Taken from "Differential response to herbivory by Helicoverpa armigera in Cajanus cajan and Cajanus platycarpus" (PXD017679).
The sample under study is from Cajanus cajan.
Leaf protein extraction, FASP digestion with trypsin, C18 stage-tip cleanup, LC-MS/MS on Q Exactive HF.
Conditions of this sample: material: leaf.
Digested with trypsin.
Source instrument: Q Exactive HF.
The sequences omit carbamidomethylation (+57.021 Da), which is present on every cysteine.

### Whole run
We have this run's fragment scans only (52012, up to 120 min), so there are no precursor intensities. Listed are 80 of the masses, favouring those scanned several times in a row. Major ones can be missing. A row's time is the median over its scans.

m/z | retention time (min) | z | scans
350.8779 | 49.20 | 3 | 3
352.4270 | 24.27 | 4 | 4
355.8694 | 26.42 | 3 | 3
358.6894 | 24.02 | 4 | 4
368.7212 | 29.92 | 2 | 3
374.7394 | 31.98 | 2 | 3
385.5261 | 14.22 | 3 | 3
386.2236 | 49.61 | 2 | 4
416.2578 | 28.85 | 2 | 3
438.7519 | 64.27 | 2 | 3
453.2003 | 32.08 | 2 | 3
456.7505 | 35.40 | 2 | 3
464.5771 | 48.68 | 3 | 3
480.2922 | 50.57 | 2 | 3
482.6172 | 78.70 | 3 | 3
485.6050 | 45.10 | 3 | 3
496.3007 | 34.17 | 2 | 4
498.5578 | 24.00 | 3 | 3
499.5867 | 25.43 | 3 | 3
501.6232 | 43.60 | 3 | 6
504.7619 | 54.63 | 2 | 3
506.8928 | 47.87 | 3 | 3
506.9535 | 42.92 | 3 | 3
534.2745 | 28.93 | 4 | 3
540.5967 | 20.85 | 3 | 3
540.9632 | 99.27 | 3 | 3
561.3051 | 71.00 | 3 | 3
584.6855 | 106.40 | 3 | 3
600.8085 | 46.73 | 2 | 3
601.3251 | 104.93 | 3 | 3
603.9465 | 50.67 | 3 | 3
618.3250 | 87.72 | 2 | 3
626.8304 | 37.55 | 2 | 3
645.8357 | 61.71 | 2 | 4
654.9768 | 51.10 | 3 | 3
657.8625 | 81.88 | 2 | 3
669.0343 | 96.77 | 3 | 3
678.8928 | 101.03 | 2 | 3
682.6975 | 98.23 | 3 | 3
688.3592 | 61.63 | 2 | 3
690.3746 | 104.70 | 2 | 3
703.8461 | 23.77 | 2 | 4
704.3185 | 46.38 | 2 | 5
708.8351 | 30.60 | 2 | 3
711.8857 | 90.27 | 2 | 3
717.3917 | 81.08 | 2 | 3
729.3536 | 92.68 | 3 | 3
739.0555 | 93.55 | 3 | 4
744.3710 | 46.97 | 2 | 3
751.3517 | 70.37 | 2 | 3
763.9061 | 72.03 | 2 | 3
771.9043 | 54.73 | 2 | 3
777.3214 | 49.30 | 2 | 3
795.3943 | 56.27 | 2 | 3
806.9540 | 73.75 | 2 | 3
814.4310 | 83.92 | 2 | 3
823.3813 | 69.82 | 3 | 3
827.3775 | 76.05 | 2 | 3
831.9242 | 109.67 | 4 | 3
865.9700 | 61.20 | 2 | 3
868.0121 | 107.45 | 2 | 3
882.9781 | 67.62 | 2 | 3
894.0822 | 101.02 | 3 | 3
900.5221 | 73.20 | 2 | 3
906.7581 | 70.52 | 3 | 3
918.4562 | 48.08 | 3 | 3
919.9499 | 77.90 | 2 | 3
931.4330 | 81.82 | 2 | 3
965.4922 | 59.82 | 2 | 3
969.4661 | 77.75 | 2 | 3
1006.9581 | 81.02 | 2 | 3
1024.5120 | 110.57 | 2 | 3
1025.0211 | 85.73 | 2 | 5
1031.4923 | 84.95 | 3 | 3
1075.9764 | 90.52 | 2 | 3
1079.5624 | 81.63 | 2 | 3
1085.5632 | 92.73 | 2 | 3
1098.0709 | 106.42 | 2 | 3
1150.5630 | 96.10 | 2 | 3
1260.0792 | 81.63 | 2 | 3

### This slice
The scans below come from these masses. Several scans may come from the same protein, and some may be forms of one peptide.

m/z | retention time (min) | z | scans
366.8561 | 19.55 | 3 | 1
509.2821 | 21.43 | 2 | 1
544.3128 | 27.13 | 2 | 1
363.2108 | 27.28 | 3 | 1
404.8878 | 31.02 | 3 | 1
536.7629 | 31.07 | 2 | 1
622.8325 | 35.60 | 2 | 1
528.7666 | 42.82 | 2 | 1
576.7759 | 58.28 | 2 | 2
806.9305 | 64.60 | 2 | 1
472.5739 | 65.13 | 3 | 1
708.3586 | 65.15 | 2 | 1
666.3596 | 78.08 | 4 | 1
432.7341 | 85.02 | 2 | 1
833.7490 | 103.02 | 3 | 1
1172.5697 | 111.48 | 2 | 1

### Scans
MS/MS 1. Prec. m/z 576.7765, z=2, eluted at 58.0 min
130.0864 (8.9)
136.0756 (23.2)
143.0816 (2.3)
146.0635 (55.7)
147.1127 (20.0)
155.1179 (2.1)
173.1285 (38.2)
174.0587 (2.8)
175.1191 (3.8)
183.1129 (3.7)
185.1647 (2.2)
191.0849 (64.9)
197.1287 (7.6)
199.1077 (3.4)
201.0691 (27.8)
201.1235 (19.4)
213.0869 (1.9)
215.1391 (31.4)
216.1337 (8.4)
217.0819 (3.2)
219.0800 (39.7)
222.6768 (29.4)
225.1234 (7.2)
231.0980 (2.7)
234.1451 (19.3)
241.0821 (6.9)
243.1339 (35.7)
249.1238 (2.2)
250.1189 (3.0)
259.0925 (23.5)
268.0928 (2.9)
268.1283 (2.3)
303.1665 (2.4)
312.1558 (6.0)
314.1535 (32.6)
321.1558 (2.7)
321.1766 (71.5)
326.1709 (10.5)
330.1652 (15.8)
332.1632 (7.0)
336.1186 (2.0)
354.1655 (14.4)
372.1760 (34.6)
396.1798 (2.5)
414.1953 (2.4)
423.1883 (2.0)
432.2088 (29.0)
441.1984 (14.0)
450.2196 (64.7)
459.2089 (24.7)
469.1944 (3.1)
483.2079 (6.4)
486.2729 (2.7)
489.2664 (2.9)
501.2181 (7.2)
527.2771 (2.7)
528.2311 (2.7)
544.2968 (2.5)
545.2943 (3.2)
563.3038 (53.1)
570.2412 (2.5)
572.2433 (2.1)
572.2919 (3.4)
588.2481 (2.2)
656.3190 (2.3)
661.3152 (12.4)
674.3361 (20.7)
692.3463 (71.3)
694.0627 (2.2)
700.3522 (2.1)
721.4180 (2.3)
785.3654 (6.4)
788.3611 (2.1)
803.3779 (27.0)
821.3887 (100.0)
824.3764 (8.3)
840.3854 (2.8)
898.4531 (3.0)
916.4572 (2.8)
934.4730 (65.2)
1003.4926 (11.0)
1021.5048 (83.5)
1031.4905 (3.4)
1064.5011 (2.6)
Fragment matches: 147.1127: y1; 234.1451: y2; 321.1766: y3; 450.2196: y4; 563.3038: y5; 692.3463: y6; 821.3887: y7; 934.4730: y8; 1021.5048: y9; 219.0800: b2; 332.1632: b3; 130.0864: y1-17; 216.1337: y2-18; 303.1665: y3-18; 432.2088: y4-18; 545.2943: y5-18; 674.3361: y6-18; 803.3779: y7-18; 916.4572: y8-18; 1003.4926: y9-18; 201.0691: b2-18; 314.1535: b3-18; 572.2433: b5-18; 191.0849: a2; 173.1285: int(SL-28); 183.1129: int(SL-18); 201.1235: int(SL); 215.1391: int(LE-28); 217.0819: int(ES); 225.1234: int(LE-18); 231.0980: int(EE-28); 241.0821: int(EE-18); 243.1339: int(LE); 259.0925: int(EE); 312.1558: int(SLE-18); 330.1652: int(SLE); 354.1655: int(LEE-18); 372.1760: int(LEE); 459.2089: int(SLEE); 501.2181: int(EEIE)
Assignment: MSLEEIESSK, probability 99%

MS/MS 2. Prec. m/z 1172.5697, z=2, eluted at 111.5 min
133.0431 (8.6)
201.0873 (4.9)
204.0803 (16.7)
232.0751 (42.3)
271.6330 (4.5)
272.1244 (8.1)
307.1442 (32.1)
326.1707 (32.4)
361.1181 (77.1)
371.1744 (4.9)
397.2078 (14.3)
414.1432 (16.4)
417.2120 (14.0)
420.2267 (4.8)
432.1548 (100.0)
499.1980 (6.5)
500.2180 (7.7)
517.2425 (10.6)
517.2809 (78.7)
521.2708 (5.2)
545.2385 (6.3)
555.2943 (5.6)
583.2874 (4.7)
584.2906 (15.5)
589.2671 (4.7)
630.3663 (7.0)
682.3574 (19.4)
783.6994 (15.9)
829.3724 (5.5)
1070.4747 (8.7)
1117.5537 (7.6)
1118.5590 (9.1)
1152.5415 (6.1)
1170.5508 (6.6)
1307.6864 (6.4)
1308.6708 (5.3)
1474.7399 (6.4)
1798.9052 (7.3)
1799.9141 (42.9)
Fragment matches: 307.1442: y2; 420.2267: y3; 517.2809: y4; 630.3663: y5; 1117.5537: y10; 1798.9052: y16; 232.0751: b2; 361.1181: b3; 432.1548: b4; 545.2385: b5; 414.1432: b4-18; 133.0431: a1; 204.0803: a2; 517.2425: a5; 201.0873: int(AE); 272.1244: int(AEA); 326.1707: int(PLD); 371.1744: int(PLC); 397.2078: int(PLDA); 583.2874: int(PLDAW); 682.3574: int(PLDAWV); 584.2906: int(PLDAW) iso1; 1118.5590: y10 iso1; 1799.9141: y16 iso1
Assignment: CAEAIPLDAWVSADDVIPLCK as its M+1 isotope, probability 90%

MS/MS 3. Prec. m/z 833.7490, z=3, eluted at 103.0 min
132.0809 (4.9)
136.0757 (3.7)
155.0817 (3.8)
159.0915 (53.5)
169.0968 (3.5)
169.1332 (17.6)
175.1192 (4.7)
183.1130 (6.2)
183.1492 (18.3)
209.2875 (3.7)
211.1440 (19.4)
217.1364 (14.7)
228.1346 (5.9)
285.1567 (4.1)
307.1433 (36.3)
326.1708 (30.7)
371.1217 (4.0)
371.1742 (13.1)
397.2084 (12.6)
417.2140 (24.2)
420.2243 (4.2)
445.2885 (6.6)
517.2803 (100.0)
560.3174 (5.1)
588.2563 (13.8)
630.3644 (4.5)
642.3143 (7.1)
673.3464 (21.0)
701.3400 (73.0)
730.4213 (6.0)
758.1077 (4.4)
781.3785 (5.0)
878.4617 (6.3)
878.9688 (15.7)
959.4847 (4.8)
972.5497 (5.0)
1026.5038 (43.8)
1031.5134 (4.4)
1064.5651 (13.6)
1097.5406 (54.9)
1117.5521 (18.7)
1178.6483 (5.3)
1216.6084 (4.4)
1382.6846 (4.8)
Fragment matches: 307.1433: y2; 420.2243: y3; 517.2803: y4; 630.3644: y5; 959.4847: y8; 1117.5521: y10; 588.2563: b5; 701.3400: b6; 1026.5038: b9; 1097.5406: b10; 642.3143: b11(2+); 1382.6846: b12; 1031.5134: b19-18(2+); 673.3464: a6; 183.1492: int(IP-28); 211.1440: int(IP); 326.1708: int(PLD); 371.1742: int(PLC); 397.2084: int(PLDA); 159.0915: Imm-W
Assignment: RCAEAIPLDAWVSADDVIPLCK, probability 99%

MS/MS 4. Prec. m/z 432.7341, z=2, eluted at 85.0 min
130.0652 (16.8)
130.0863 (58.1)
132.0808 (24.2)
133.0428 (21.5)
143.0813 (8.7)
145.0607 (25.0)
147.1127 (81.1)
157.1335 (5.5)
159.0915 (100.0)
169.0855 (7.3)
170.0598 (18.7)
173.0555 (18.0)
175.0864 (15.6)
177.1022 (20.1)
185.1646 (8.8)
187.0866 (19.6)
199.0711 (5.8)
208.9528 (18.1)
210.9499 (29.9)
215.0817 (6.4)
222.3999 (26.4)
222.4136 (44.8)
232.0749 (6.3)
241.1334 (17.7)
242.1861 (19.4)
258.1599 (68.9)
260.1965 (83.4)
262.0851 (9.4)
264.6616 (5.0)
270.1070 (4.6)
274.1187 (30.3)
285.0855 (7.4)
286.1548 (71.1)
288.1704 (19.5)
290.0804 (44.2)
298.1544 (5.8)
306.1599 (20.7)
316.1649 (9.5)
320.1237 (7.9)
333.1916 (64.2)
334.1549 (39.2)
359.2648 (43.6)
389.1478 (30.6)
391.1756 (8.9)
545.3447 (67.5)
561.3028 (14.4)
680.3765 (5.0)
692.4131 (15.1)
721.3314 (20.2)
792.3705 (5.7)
Fragment matches: 147.1127: y1; 260.1965: y2; 359.2648: y3; 545.3447: y4; 692.4131: y5; 173.0555: b2; 320.1237: b3; 130.0863: y1-17; 242.1861: y2-18; 264.6616: y4-17(2+); 145.0607: a2; 391.1756: int(GFW); 159.0915: Imm-W
Assignment: DGFWVLK, probability 99%

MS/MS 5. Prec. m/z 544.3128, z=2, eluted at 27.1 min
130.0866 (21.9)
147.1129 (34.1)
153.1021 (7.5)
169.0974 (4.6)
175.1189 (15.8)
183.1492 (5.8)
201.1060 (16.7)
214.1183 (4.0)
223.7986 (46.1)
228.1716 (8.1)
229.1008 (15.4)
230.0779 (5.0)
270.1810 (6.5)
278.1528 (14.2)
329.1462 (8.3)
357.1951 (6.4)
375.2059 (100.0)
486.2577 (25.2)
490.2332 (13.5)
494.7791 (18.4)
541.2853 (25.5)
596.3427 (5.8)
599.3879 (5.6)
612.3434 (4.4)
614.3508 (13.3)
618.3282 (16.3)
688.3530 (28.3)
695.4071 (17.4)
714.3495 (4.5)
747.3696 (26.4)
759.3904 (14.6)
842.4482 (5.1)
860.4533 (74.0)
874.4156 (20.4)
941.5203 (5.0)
Fragment matches: 147.1129: y1; 278.1528: y2; 375.2059: y3; 490.2332: y4; 618.3282: y5; 747.3696: y6; 860.4533: y7; 494.7791: y8(2+); 228.1716: b2; 941.5203: b8; 130.0866: y1-17; 357.1951: y3-18; 842.4482: y7-18; 695.4071: b6-18; 201.1060: int(PM-28); 229.1008: int(PM); 486.2577: int(IEKD)
Assignment: VKIEKDPMK, probability 99%

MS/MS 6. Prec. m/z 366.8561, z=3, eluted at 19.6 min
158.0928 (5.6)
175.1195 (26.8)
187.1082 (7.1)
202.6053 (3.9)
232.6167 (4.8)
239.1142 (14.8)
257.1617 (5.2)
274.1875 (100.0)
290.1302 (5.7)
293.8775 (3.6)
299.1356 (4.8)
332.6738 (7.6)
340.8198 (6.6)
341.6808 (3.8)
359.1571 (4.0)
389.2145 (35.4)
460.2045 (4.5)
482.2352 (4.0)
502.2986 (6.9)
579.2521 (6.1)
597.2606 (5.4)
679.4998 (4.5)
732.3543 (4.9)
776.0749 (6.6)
Fragment matches: 175.1195: y1; 274.1875: y2; 389.2145: y3; 502.2986: y4; 732.3543: y6; 239.1142: b2; 482.2352: b4; 597.2606: b5; 299.1356: b5(2+); 158.0928: y1-17; 257.1617: y2-17; 232.6167: b4-18(2+); 579.2521: b5-18; 290.1302: b5-18(2+); 359.1571: int(KDD); 460.2045: int(TKDD)
Assignment: HTKDDIDVR, probability 99%

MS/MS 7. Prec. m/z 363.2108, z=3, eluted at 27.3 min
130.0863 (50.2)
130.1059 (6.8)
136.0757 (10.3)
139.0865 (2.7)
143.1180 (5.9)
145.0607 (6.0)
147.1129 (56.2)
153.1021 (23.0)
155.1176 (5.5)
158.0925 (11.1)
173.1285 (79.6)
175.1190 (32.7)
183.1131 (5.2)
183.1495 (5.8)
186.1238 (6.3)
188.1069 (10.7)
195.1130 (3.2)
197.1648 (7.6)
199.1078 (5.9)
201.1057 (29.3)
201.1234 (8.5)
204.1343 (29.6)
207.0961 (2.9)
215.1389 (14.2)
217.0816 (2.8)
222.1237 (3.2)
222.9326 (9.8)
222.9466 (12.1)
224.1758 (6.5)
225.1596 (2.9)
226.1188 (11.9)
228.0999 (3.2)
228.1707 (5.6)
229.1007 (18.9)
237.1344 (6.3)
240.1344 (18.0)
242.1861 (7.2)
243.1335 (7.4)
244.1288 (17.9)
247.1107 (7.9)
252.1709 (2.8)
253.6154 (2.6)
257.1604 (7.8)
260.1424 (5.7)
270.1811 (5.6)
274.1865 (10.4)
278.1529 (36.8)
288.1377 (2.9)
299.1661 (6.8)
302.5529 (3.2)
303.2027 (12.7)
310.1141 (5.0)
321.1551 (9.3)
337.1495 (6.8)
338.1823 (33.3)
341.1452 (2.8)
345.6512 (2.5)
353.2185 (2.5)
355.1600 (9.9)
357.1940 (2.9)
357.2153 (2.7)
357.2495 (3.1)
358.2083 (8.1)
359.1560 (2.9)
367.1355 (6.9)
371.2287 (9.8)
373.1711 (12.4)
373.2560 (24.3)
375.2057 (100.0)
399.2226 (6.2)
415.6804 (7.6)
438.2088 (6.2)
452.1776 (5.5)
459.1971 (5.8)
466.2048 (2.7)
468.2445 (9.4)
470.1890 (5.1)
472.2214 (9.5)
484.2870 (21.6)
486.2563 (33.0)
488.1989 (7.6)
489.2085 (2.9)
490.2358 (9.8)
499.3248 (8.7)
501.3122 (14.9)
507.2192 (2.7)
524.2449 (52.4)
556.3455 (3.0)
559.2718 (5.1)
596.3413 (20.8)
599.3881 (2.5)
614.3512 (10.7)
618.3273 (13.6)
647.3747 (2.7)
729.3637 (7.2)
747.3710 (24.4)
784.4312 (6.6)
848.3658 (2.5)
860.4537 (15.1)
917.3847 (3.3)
Same neutral mass as scan 5, at another charge and at about the same time. Recurring here: that scan's b2, y1, y2, y3, y4, y5, y6 and y7.
Fragment matches: 147.1129: y1; 278.1529: y2; 375.2057: y3; 188.1069: y3(2+); 490.2358: y4; 618.3273: y5; 747.3710: y6; 860.4537: y7; 228.1707: b2; 357.2153: b6(2+); 130.0863: y1-17; 260.1424: y2-18; 357.1940: y3-18; 472.2214: y4-18; 729.3637: y6-18; 353.2185: int(KIE-18); 355.1600: int(EKD-18); 371.2287: int(KIE); 373.1711: int(EKD); 486.2563: int(IEKD); 499.3248: int(KIEK)
Assignment: VKIEKDPMK, probability 99%

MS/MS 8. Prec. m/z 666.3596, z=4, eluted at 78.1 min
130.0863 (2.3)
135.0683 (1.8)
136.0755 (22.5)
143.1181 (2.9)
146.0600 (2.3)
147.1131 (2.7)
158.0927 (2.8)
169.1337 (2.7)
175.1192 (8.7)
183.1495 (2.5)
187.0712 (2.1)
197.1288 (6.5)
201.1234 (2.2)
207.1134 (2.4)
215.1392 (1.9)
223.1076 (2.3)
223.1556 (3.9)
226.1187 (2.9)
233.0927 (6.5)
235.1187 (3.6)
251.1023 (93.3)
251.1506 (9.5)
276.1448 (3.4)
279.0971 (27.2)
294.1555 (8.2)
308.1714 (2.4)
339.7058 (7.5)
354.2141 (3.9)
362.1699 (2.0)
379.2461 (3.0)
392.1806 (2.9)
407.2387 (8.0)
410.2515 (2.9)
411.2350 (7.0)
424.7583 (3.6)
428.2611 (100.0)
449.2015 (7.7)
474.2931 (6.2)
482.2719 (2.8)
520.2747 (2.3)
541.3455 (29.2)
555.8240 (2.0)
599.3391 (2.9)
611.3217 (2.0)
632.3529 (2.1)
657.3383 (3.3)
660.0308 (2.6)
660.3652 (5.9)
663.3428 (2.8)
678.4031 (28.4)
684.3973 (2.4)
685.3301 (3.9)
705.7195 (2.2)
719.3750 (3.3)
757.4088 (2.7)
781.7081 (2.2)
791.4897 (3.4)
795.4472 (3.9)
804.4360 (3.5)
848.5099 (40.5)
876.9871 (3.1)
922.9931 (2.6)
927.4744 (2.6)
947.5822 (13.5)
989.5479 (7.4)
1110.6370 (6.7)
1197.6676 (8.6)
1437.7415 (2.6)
Fragment matches: 175.1192: y1; 428.2611: y4; 541.3455: y5; 678.4031: y6; 339.7058: y6(2+); 791.4897: y7; 848.5099: y8; 424.7583: y8(2+); 947.5822: y9; 474.2931: y9(2+); 1110.6370: y10; 555.8240: y10(2+); 1197.6676: y11; 599.3391: y11(2+); 684.3973: y13(2+); 876.9871: y16(2+); 989.5479: y18(2+); 660.0308: y18(3+); 705.7195: y19(3+); 795.4472: y22(3+); 279.0971: b2; 392.1806: b3; 449.2015: b4; 685.3301: b6; 158.0927: y1-17; 410.2515: y4-18; 411.2350: y4-17; 804.4360: y15-17(2+); 251.1023: a2; 657.3383: a6; 169.1337: int(PV-28); 187.0712: int(EG); 197.1288: int(PV); 201.1234: int(LS); 223.1556: int(IH-28); 226.1187: int(PQ); 235.1187: int(HP); 251.1506: int(IH); 294.1555: int(GVH); 308.1714: int(GIH); 354.2141: int(PQK); 407.2387: int(LGVH); 482.2719: int(PQKQ); 136.0755: Imm-Y; 660.3652: y18(3+) iso1
Assignment: DYLGVHPQKQEGLSYVGIHIPVGR, probability 99%

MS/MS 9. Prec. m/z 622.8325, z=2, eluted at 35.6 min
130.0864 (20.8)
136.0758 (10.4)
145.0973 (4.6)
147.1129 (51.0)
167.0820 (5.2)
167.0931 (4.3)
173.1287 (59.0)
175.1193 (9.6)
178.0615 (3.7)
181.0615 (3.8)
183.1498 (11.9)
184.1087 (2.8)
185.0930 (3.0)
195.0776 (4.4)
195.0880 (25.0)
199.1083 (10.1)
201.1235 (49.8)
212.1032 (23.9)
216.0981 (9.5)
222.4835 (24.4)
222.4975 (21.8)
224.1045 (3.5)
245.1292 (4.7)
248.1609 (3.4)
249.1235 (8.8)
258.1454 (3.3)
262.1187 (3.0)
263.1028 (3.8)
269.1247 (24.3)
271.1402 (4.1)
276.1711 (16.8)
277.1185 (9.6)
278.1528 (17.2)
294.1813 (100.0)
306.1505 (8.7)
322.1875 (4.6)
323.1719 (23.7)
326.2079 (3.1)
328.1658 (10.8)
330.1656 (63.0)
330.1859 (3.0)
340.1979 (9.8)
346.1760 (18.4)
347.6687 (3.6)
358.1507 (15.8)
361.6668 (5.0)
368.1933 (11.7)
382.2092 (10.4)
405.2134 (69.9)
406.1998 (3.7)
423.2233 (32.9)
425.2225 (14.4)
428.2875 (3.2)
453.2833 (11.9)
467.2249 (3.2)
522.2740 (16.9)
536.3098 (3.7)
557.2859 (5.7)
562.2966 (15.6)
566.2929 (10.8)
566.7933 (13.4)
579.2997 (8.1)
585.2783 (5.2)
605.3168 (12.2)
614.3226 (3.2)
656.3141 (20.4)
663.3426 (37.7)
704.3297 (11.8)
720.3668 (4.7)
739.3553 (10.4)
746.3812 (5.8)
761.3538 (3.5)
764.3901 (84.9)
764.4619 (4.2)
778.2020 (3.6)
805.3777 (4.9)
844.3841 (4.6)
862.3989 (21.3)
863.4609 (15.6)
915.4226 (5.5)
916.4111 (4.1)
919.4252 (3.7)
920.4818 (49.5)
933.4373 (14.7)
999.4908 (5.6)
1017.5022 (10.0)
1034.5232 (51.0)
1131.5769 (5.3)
Fragment matches: 175.1193: y1; 562.2966: y5; 663.3426: y6; 764.3901: y7; 863.4609: y8; 920.4818: y9; 1034.5232: y10; 1131.5769: y11; 566.2929: y11(2+); 382.2092: b4; 323.1719: y6-18(2+); 746.3812: y7-18; 423.2233: y8-18(2+); 1017.5022: y10-17; 557.2859: y11-18(2+); 183.1498: a2; 614.3226: prec-17(2+); 258.1454: int(GVT); 269.1247: int(PNG); 271.1402: int(NGV); 368.1933: int(PNGV); 566.7933: y11(2+) iso1
Assignment: LPNGVTTSAQTR, probability 99%

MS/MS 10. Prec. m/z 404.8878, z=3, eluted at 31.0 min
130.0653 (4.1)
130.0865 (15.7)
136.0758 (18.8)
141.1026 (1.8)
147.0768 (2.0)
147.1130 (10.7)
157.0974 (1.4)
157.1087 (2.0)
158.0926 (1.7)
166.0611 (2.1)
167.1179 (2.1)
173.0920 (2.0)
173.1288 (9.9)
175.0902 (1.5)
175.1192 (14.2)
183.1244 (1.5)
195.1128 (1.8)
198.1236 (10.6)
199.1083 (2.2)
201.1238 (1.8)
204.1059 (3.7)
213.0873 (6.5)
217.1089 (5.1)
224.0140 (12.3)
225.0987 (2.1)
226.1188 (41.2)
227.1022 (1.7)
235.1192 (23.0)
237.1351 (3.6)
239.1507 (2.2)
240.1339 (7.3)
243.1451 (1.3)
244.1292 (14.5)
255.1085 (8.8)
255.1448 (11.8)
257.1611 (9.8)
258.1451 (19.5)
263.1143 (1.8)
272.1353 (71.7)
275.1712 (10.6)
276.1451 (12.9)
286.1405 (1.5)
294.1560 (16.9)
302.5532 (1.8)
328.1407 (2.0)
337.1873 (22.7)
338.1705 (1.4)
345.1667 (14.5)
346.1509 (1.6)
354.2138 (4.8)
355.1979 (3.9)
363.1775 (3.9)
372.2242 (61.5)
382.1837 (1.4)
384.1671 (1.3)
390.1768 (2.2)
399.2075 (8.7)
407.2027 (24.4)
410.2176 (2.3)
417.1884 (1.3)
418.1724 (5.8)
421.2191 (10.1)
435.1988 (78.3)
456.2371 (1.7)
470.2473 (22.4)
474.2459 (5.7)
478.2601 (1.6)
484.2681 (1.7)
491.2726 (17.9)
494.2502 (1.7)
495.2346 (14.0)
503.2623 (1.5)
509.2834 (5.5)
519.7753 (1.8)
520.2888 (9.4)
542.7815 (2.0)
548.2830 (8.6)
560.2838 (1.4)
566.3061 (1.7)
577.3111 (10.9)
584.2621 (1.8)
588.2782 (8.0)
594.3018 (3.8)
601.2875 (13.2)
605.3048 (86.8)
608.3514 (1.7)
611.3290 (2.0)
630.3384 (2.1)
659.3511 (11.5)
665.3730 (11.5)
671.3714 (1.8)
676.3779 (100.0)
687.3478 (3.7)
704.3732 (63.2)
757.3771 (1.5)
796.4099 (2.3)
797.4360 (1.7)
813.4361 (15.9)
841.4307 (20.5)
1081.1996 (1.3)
Fragment matches: 147.1130: y1; 275.1712: y2; 372.2242: y3; 509.2834: y4; 255.1448: y4(2+); 608.3514: y5; 665.3730: y6; 272.1353: b2; 435.1988: b3; 548.2830: b4; 605.3048: b5; 704.3732: b6; 841.4307: b7; 421.2191: b7(2+); 130.0865: y1-17; 257.1611: y2-18; 258.1451: y2-17; 354.2138: y3-18; 355.1979: y3-17; 491.2726: y4-18; 519.7753: y9-18(2+); 255.1085: b2-17; 417.1884: b3-18; 418.1724: b3-17; 588.2782: b5-17; 687.3478: b6-17; 407.2027: a3; 520.2888: a4; 577.3111: a5; 676.3779: a6; 813.4361: a7; 399.2075: prec-17(3+); 157.0974: int(GV); 198.1236: int(PQ-28); 226.1188: int(PQ); 235.1192: int(HP); 237.1351: int(VH); 294.1560: int(GVH); 363.1775: int(HPQ); 136.0758: Imm-Y
Assignment: RDYLGVHPQK, probability 99%

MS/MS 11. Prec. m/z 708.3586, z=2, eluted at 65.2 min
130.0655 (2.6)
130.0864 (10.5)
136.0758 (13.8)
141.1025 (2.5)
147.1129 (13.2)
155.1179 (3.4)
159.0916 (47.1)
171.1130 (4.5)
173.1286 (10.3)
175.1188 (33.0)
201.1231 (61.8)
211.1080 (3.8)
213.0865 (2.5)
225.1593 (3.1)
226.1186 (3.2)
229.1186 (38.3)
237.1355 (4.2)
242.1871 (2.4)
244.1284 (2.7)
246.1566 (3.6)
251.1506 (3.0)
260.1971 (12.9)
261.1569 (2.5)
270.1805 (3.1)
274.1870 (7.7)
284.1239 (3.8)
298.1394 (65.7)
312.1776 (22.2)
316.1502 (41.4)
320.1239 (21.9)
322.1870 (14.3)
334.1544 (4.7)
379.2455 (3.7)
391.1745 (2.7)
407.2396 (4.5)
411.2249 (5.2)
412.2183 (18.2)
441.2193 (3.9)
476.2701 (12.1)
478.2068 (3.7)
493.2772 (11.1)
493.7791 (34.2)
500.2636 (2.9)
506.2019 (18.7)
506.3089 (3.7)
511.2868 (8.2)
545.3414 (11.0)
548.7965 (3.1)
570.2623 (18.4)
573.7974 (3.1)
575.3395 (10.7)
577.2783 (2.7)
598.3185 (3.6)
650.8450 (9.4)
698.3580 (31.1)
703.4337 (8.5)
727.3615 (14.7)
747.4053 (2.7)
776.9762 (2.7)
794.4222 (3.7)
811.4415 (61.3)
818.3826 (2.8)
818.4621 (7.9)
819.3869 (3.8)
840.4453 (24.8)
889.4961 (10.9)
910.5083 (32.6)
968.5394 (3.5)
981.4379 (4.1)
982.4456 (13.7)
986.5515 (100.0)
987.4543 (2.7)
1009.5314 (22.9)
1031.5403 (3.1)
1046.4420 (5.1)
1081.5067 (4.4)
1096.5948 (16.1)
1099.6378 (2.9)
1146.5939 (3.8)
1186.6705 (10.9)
Relative to scan 4, the neutral mass is about 551.25 Da heavier. The peaks in common include that scan's b3. Moved by the same mass: that scan's y1 to 698.3580 (y5 here), y2 to 811.4415 (y6 here), y3 to 910.5083 (y7 here), y4 to 1096.5948 (y8 here).
Fragment matches: 175.1188: y1; 312.1776: y2; 441.2193: y3; 570.2623: y4; 698.3580: y5; 811.4415: y6; 910.5083: y7; 1096.5948: y8; 548.7965: y8(2+); 650.8450: y10(2+); 320.1239: b3; 506.2019: b4; 794.4222: y6-17; 478.2068: a4; 391.1745: int(GFW); 159.0916: Imm-W
Assignment: DGFWVLKEEHR, probability 99%

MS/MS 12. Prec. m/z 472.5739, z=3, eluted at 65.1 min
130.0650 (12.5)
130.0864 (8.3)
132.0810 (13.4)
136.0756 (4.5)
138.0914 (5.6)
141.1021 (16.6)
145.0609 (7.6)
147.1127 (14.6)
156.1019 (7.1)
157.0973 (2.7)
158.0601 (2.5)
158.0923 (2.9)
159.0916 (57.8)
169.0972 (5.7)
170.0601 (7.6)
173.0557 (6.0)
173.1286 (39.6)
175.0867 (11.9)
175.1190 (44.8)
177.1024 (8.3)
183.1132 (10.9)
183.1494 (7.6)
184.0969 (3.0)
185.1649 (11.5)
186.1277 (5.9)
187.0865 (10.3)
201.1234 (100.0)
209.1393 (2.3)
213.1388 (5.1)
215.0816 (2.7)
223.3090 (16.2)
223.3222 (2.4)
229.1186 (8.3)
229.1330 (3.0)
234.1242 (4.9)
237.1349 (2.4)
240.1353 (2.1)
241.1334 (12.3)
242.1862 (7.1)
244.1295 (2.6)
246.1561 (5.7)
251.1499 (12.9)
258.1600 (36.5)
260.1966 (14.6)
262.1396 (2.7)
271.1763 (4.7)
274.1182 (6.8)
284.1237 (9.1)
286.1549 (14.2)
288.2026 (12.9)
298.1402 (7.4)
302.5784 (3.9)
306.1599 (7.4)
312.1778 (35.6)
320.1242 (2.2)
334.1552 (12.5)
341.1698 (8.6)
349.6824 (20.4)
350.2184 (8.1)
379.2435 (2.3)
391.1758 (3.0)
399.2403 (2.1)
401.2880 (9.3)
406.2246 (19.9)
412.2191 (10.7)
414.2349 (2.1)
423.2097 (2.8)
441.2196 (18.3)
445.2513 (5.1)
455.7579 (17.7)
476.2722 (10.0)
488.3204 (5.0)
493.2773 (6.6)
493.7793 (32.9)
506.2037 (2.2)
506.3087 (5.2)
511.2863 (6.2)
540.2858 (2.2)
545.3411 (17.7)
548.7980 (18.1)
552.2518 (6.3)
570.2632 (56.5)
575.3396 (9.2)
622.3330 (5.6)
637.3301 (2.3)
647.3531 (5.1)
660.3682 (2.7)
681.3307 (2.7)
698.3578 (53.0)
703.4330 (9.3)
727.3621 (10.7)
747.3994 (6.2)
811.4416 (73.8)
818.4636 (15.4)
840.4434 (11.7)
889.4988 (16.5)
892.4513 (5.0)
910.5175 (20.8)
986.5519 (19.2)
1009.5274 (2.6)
The same neutral mass as scan 11, at another charge and at about the same time. Shared peaks include scan 11's y1, y2, y3, y4, y5, y6, y7 and y8(2+).
Fragment matches: 175.1190: y1; 312.1778: y2; 441.2196: y3; 570.2632: y4; 698.3578: y5; 349.6824: y5(2+); 811.4416: y6; 406.2246: y6(2+); 910.5175: y7; 455.7579: y7(2+); 548.7980: y8(2+); 622.3330: y9(2+); 173.0557: b2; 320.1242: b3; 506.2037: b4; 158.0923: y1-17; 423.2097: y3-18; 552.2518: y4-18; 681.3307: y5-17; 341.1698: y5-17(2+); 540.2858: y8-17(2+); 145.0609: a2; 391.1758: int(GFW); 399.2403: int(WVL); 159.0916: Imm-W
Assignment: DGFWVLKEEHR, probability 99%

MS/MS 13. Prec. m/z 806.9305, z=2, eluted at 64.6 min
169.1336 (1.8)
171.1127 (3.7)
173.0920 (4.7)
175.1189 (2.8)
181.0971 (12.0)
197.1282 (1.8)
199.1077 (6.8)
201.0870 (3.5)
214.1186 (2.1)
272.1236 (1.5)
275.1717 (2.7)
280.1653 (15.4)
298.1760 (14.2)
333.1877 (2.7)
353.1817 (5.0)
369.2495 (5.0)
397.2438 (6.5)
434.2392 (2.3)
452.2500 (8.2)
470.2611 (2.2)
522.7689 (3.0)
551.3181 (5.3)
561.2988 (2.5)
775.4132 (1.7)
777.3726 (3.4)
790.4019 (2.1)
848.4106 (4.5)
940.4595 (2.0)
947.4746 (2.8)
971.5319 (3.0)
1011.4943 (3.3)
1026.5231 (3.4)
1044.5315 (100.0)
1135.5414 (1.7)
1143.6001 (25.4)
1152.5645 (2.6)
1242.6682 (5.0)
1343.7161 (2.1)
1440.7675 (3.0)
Fragment matches: 175.1189: y1; 333.1877: y3; 561.2988: y5; 777.3726: y7; 848.4106: y8; 947.4746: y9; 1044.5315: y10; 522.7689: y10(2+); 1143.6001: y11; 1242.6682: y12; 1343.7161: y13; 1440.7675: y14; 173.0920: b2; 470.2611: b5; 1026.5231: y10-18; 353.1817: b4-18; 452.2500: b5-18; 551.3181: b6-18; 169.1336: int(VP-28); 171.1127: int(VA); 181.0971: int(TP-18); 197.1282: int(VP); 199.1077: int(TP); 201.0870: int(EA); 280.1653: int(PTV-18); 298.1760: int(PTV); 397.2438: int(PTVV)
Assignment: ATPTVVPVASEVEASR, probability 99%

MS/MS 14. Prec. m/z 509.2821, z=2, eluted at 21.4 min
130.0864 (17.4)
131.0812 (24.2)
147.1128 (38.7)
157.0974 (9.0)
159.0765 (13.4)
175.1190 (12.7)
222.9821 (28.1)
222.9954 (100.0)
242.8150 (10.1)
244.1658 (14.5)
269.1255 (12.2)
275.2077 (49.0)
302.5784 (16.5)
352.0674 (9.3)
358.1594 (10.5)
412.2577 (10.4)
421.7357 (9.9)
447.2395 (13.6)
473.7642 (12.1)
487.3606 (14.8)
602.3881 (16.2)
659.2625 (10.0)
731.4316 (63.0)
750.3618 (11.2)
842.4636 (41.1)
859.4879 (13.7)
Fragment matches: 147.1128: y1; 275.2077: y2; 487.3606: y4; 602.3881: y5; 731.4316: y6; 859.4879: y7; 473.7642: y8(2+); 159.0765: b2; 130.0864: y1-17; 842.4636: y7-17; 421.7357: y7-17(2+); 269.1255: b3-18; 131.0812: a2; 358.1594: int(EDL)
Assignment: ASQEDLVKK, probability 99%

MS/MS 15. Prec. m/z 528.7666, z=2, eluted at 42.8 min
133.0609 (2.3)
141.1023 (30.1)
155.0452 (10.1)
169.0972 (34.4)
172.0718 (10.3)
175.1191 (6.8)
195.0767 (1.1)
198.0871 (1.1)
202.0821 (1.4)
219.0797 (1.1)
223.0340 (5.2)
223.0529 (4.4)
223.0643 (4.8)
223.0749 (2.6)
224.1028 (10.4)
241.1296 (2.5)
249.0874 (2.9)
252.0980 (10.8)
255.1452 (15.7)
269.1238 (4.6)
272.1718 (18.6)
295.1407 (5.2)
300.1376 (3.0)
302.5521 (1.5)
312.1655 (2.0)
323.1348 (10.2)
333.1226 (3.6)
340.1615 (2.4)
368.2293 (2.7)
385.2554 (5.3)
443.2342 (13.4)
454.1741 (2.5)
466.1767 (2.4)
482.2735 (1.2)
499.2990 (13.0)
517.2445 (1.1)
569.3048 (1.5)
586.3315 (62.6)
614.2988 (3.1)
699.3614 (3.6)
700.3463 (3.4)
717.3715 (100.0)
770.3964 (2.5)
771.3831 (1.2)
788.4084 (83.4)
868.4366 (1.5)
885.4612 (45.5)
Fragment matches: 175.1191: y1; 272.1718: y2; 385.2554: y3; 499.2990: y4; 586.3315: y5; 717.3715: y6; 788.4084: y7; 885.4612: y8; 443.2342: y8(2+); 172.0718: b2; 269.1238: b3; 340.1615: b4; 255.1452: y2-17; 368.2293: y3-17; 482.2735: y4-17; 569.3048: y5-17; 699.3614: y6-18; 700.3463: y6-17; 770.3964: y7-18; 771.3831: y7-17; 868.4366: y8-17; 155.0452: b2-17; 252.0980: b3-17; 323.1348: b4-17; 454.1741: b5-17; 241.1296: a3; 312.1655: a4; 141.1023: int(PA-28); 169.0972: int(PA); 202.0821: int(SN); 219.0797: int(MS); 300.1376: int(PAM); 333.1226: int(MSN); 614.2988: int(PAMSNL)
Assignment: GNPAMSNLPR, probability 99%

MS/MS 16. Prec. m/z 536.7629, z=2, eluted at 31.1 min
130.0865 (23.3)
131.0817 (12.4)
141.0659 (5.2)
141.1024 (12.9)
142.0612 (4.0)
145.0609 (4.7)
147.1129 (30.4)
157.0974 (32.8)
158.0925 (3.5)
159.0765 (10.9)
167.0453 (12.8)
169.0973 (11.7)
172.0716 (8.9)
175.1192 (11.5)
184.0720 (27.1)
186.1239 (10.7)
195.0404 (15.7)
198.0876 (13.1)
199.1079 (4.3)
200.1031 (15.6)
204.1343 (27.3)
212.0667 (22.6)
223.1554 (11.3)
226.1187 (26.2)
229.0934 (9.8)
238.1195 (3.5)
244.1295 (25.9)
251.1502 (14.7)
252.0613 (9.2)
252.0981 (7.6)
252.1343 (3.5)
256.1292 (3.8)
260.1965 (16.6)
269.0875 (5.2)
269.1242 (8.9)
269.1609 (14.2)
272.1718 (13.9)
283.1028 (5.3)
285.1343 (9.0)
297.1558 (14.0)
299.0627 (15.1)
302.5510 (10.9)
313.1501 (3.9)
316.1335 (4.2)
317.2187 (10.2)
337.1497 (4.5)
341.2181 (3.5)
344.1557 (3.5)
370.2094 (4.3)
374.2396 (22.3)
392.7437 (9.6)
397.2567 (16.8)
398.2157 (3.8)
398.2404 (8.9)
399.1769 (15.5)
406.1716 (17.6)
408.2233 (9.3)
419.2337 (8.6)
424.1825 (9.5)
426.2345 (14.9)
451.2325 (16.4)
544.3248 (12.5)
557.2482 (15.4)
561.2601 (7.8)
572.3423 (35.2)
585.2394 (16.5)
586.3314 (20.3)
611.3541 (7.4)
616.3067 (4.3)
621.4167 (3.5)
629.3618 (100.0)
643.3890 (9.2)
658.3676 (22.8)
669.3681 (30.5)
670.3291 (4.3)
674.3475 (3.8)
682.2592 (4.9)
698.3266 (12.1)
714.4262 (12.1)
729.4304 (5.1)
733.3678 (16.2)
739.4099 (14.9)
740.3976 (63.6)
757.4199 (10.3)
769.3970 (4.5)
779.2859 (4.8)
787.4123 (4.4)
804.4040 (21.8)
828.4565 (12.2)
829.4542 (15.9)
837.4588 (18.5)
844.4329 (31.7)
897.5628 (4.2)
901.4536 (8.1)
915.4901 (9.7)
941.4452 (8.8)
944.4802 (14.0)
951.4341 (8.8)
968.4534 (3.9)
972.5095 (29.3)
Fragment matches: 147.1129: y1; 260.1965: y2; 397.2567: y3; 544.3248: y4; 658.3676: y5; 787.4123: y6; 844.4329: y7; 229.0934: b2; 130.0865: y1-17; 769.3970: y6-18; 941.4452: y8-17; 212.0667: b2-17; 269.0875: b3-17
Assignment: NNGENFHIK, probability 90%
Probable co-eluting peptide: KDDAAALVNR (2+), giving 175.1192: y1; 244.1295: b2; 643.3890: y6; 714.4262: y7; 829.4542: y8; 944.4802: y9

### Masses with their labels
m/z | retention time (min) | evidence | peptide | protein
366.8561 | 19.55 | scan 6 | HTKDDIDVR | Ferredoxin--nitrite reductase, chloroplastic (A0A151UD23)
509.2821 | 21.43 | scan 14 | ASQEDLVKK | Ferredoxin--nitrite reductase, chloroplastic (A0A151UD23)
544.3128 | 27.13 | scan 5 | VKIEKDPMK | Ferredoxin--nitrite reductase, chloroplastic (A0A151UD23)
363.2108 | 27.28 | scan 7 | VKIEKDPMK | Ferredoxin--nitrite reductase, chloroplastic (A0A151UD23)
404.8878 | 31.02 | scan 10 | RDYLGVHPQK | Ferredoxin--nitrite reductase, chloroplastic (A0A151UD23)
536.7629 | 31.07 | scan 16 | NNGENFHIK | Uncharacterized protein (A0A151RQ57)
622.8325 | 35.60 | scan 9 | LPNGVTTSAQTR | Ferredoxin--nitrite reductase, chloroplastic (A0A151UD23)
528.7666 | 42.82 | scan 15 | GNPAMSNLPR | Ferredoxin--nitrite reductase, chloroplastic (A0A151UD23)
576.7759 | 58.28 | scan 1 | MSLEEIESSK | Ferredoxin--nitrite reductase, chloroplastic (A0A151UD23)
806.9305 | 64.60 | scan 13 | ATPTVVPVASEVEASR | Ferredoxin--nitrite reductase, chloroplastic (A0A151UD23)
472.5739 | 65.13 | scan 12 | DGFWVLKEEHR | Ferredoxin--nitrite reductase, chloroplastic (A0A151UD23)
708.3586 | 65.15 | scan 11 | DGFWVLKEEHR | Ferredoxin--nitrite reductase, chloroplastic (A0A151UD23)
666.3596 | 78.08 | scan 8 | DYLGVHPQKQEGLSYVGIHIPVGR | Ferredoxin--nitrite reductase, chloroplastic (A0A151UD23)
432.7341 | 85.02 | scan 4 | DGFWVLK | Ferredoxin--nitrite reductase, chloroplastic (A0A151UD23)
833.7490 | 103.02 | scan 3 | RCAEAIPLDAWVSADDVIPLCK | Ferredoxin--nitrite reductase, chloroplastic (A0A151UD23)
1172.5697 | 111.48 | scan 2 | CAEAIPLDAWVSADDVIPLCK as its M+1 isotope | Ferredoxin--nitrite reductase, chloroplastic (A0A151UD23)

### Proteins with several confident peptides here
- Scans 1, 2, 3, 4, 5, 6, 7, 8, 9, 10, 11, 12, 13, 14 and 15: 13 peptides of Ferredoxin--nitrite reductase, chloroplastic (KK1_046628, A0A151UD23). These scans cover residues 25-40, 49-59, 68-76, 89-107, 130-141, 232-241, 287-308, 356-364 and 369-393 of its 580 residues.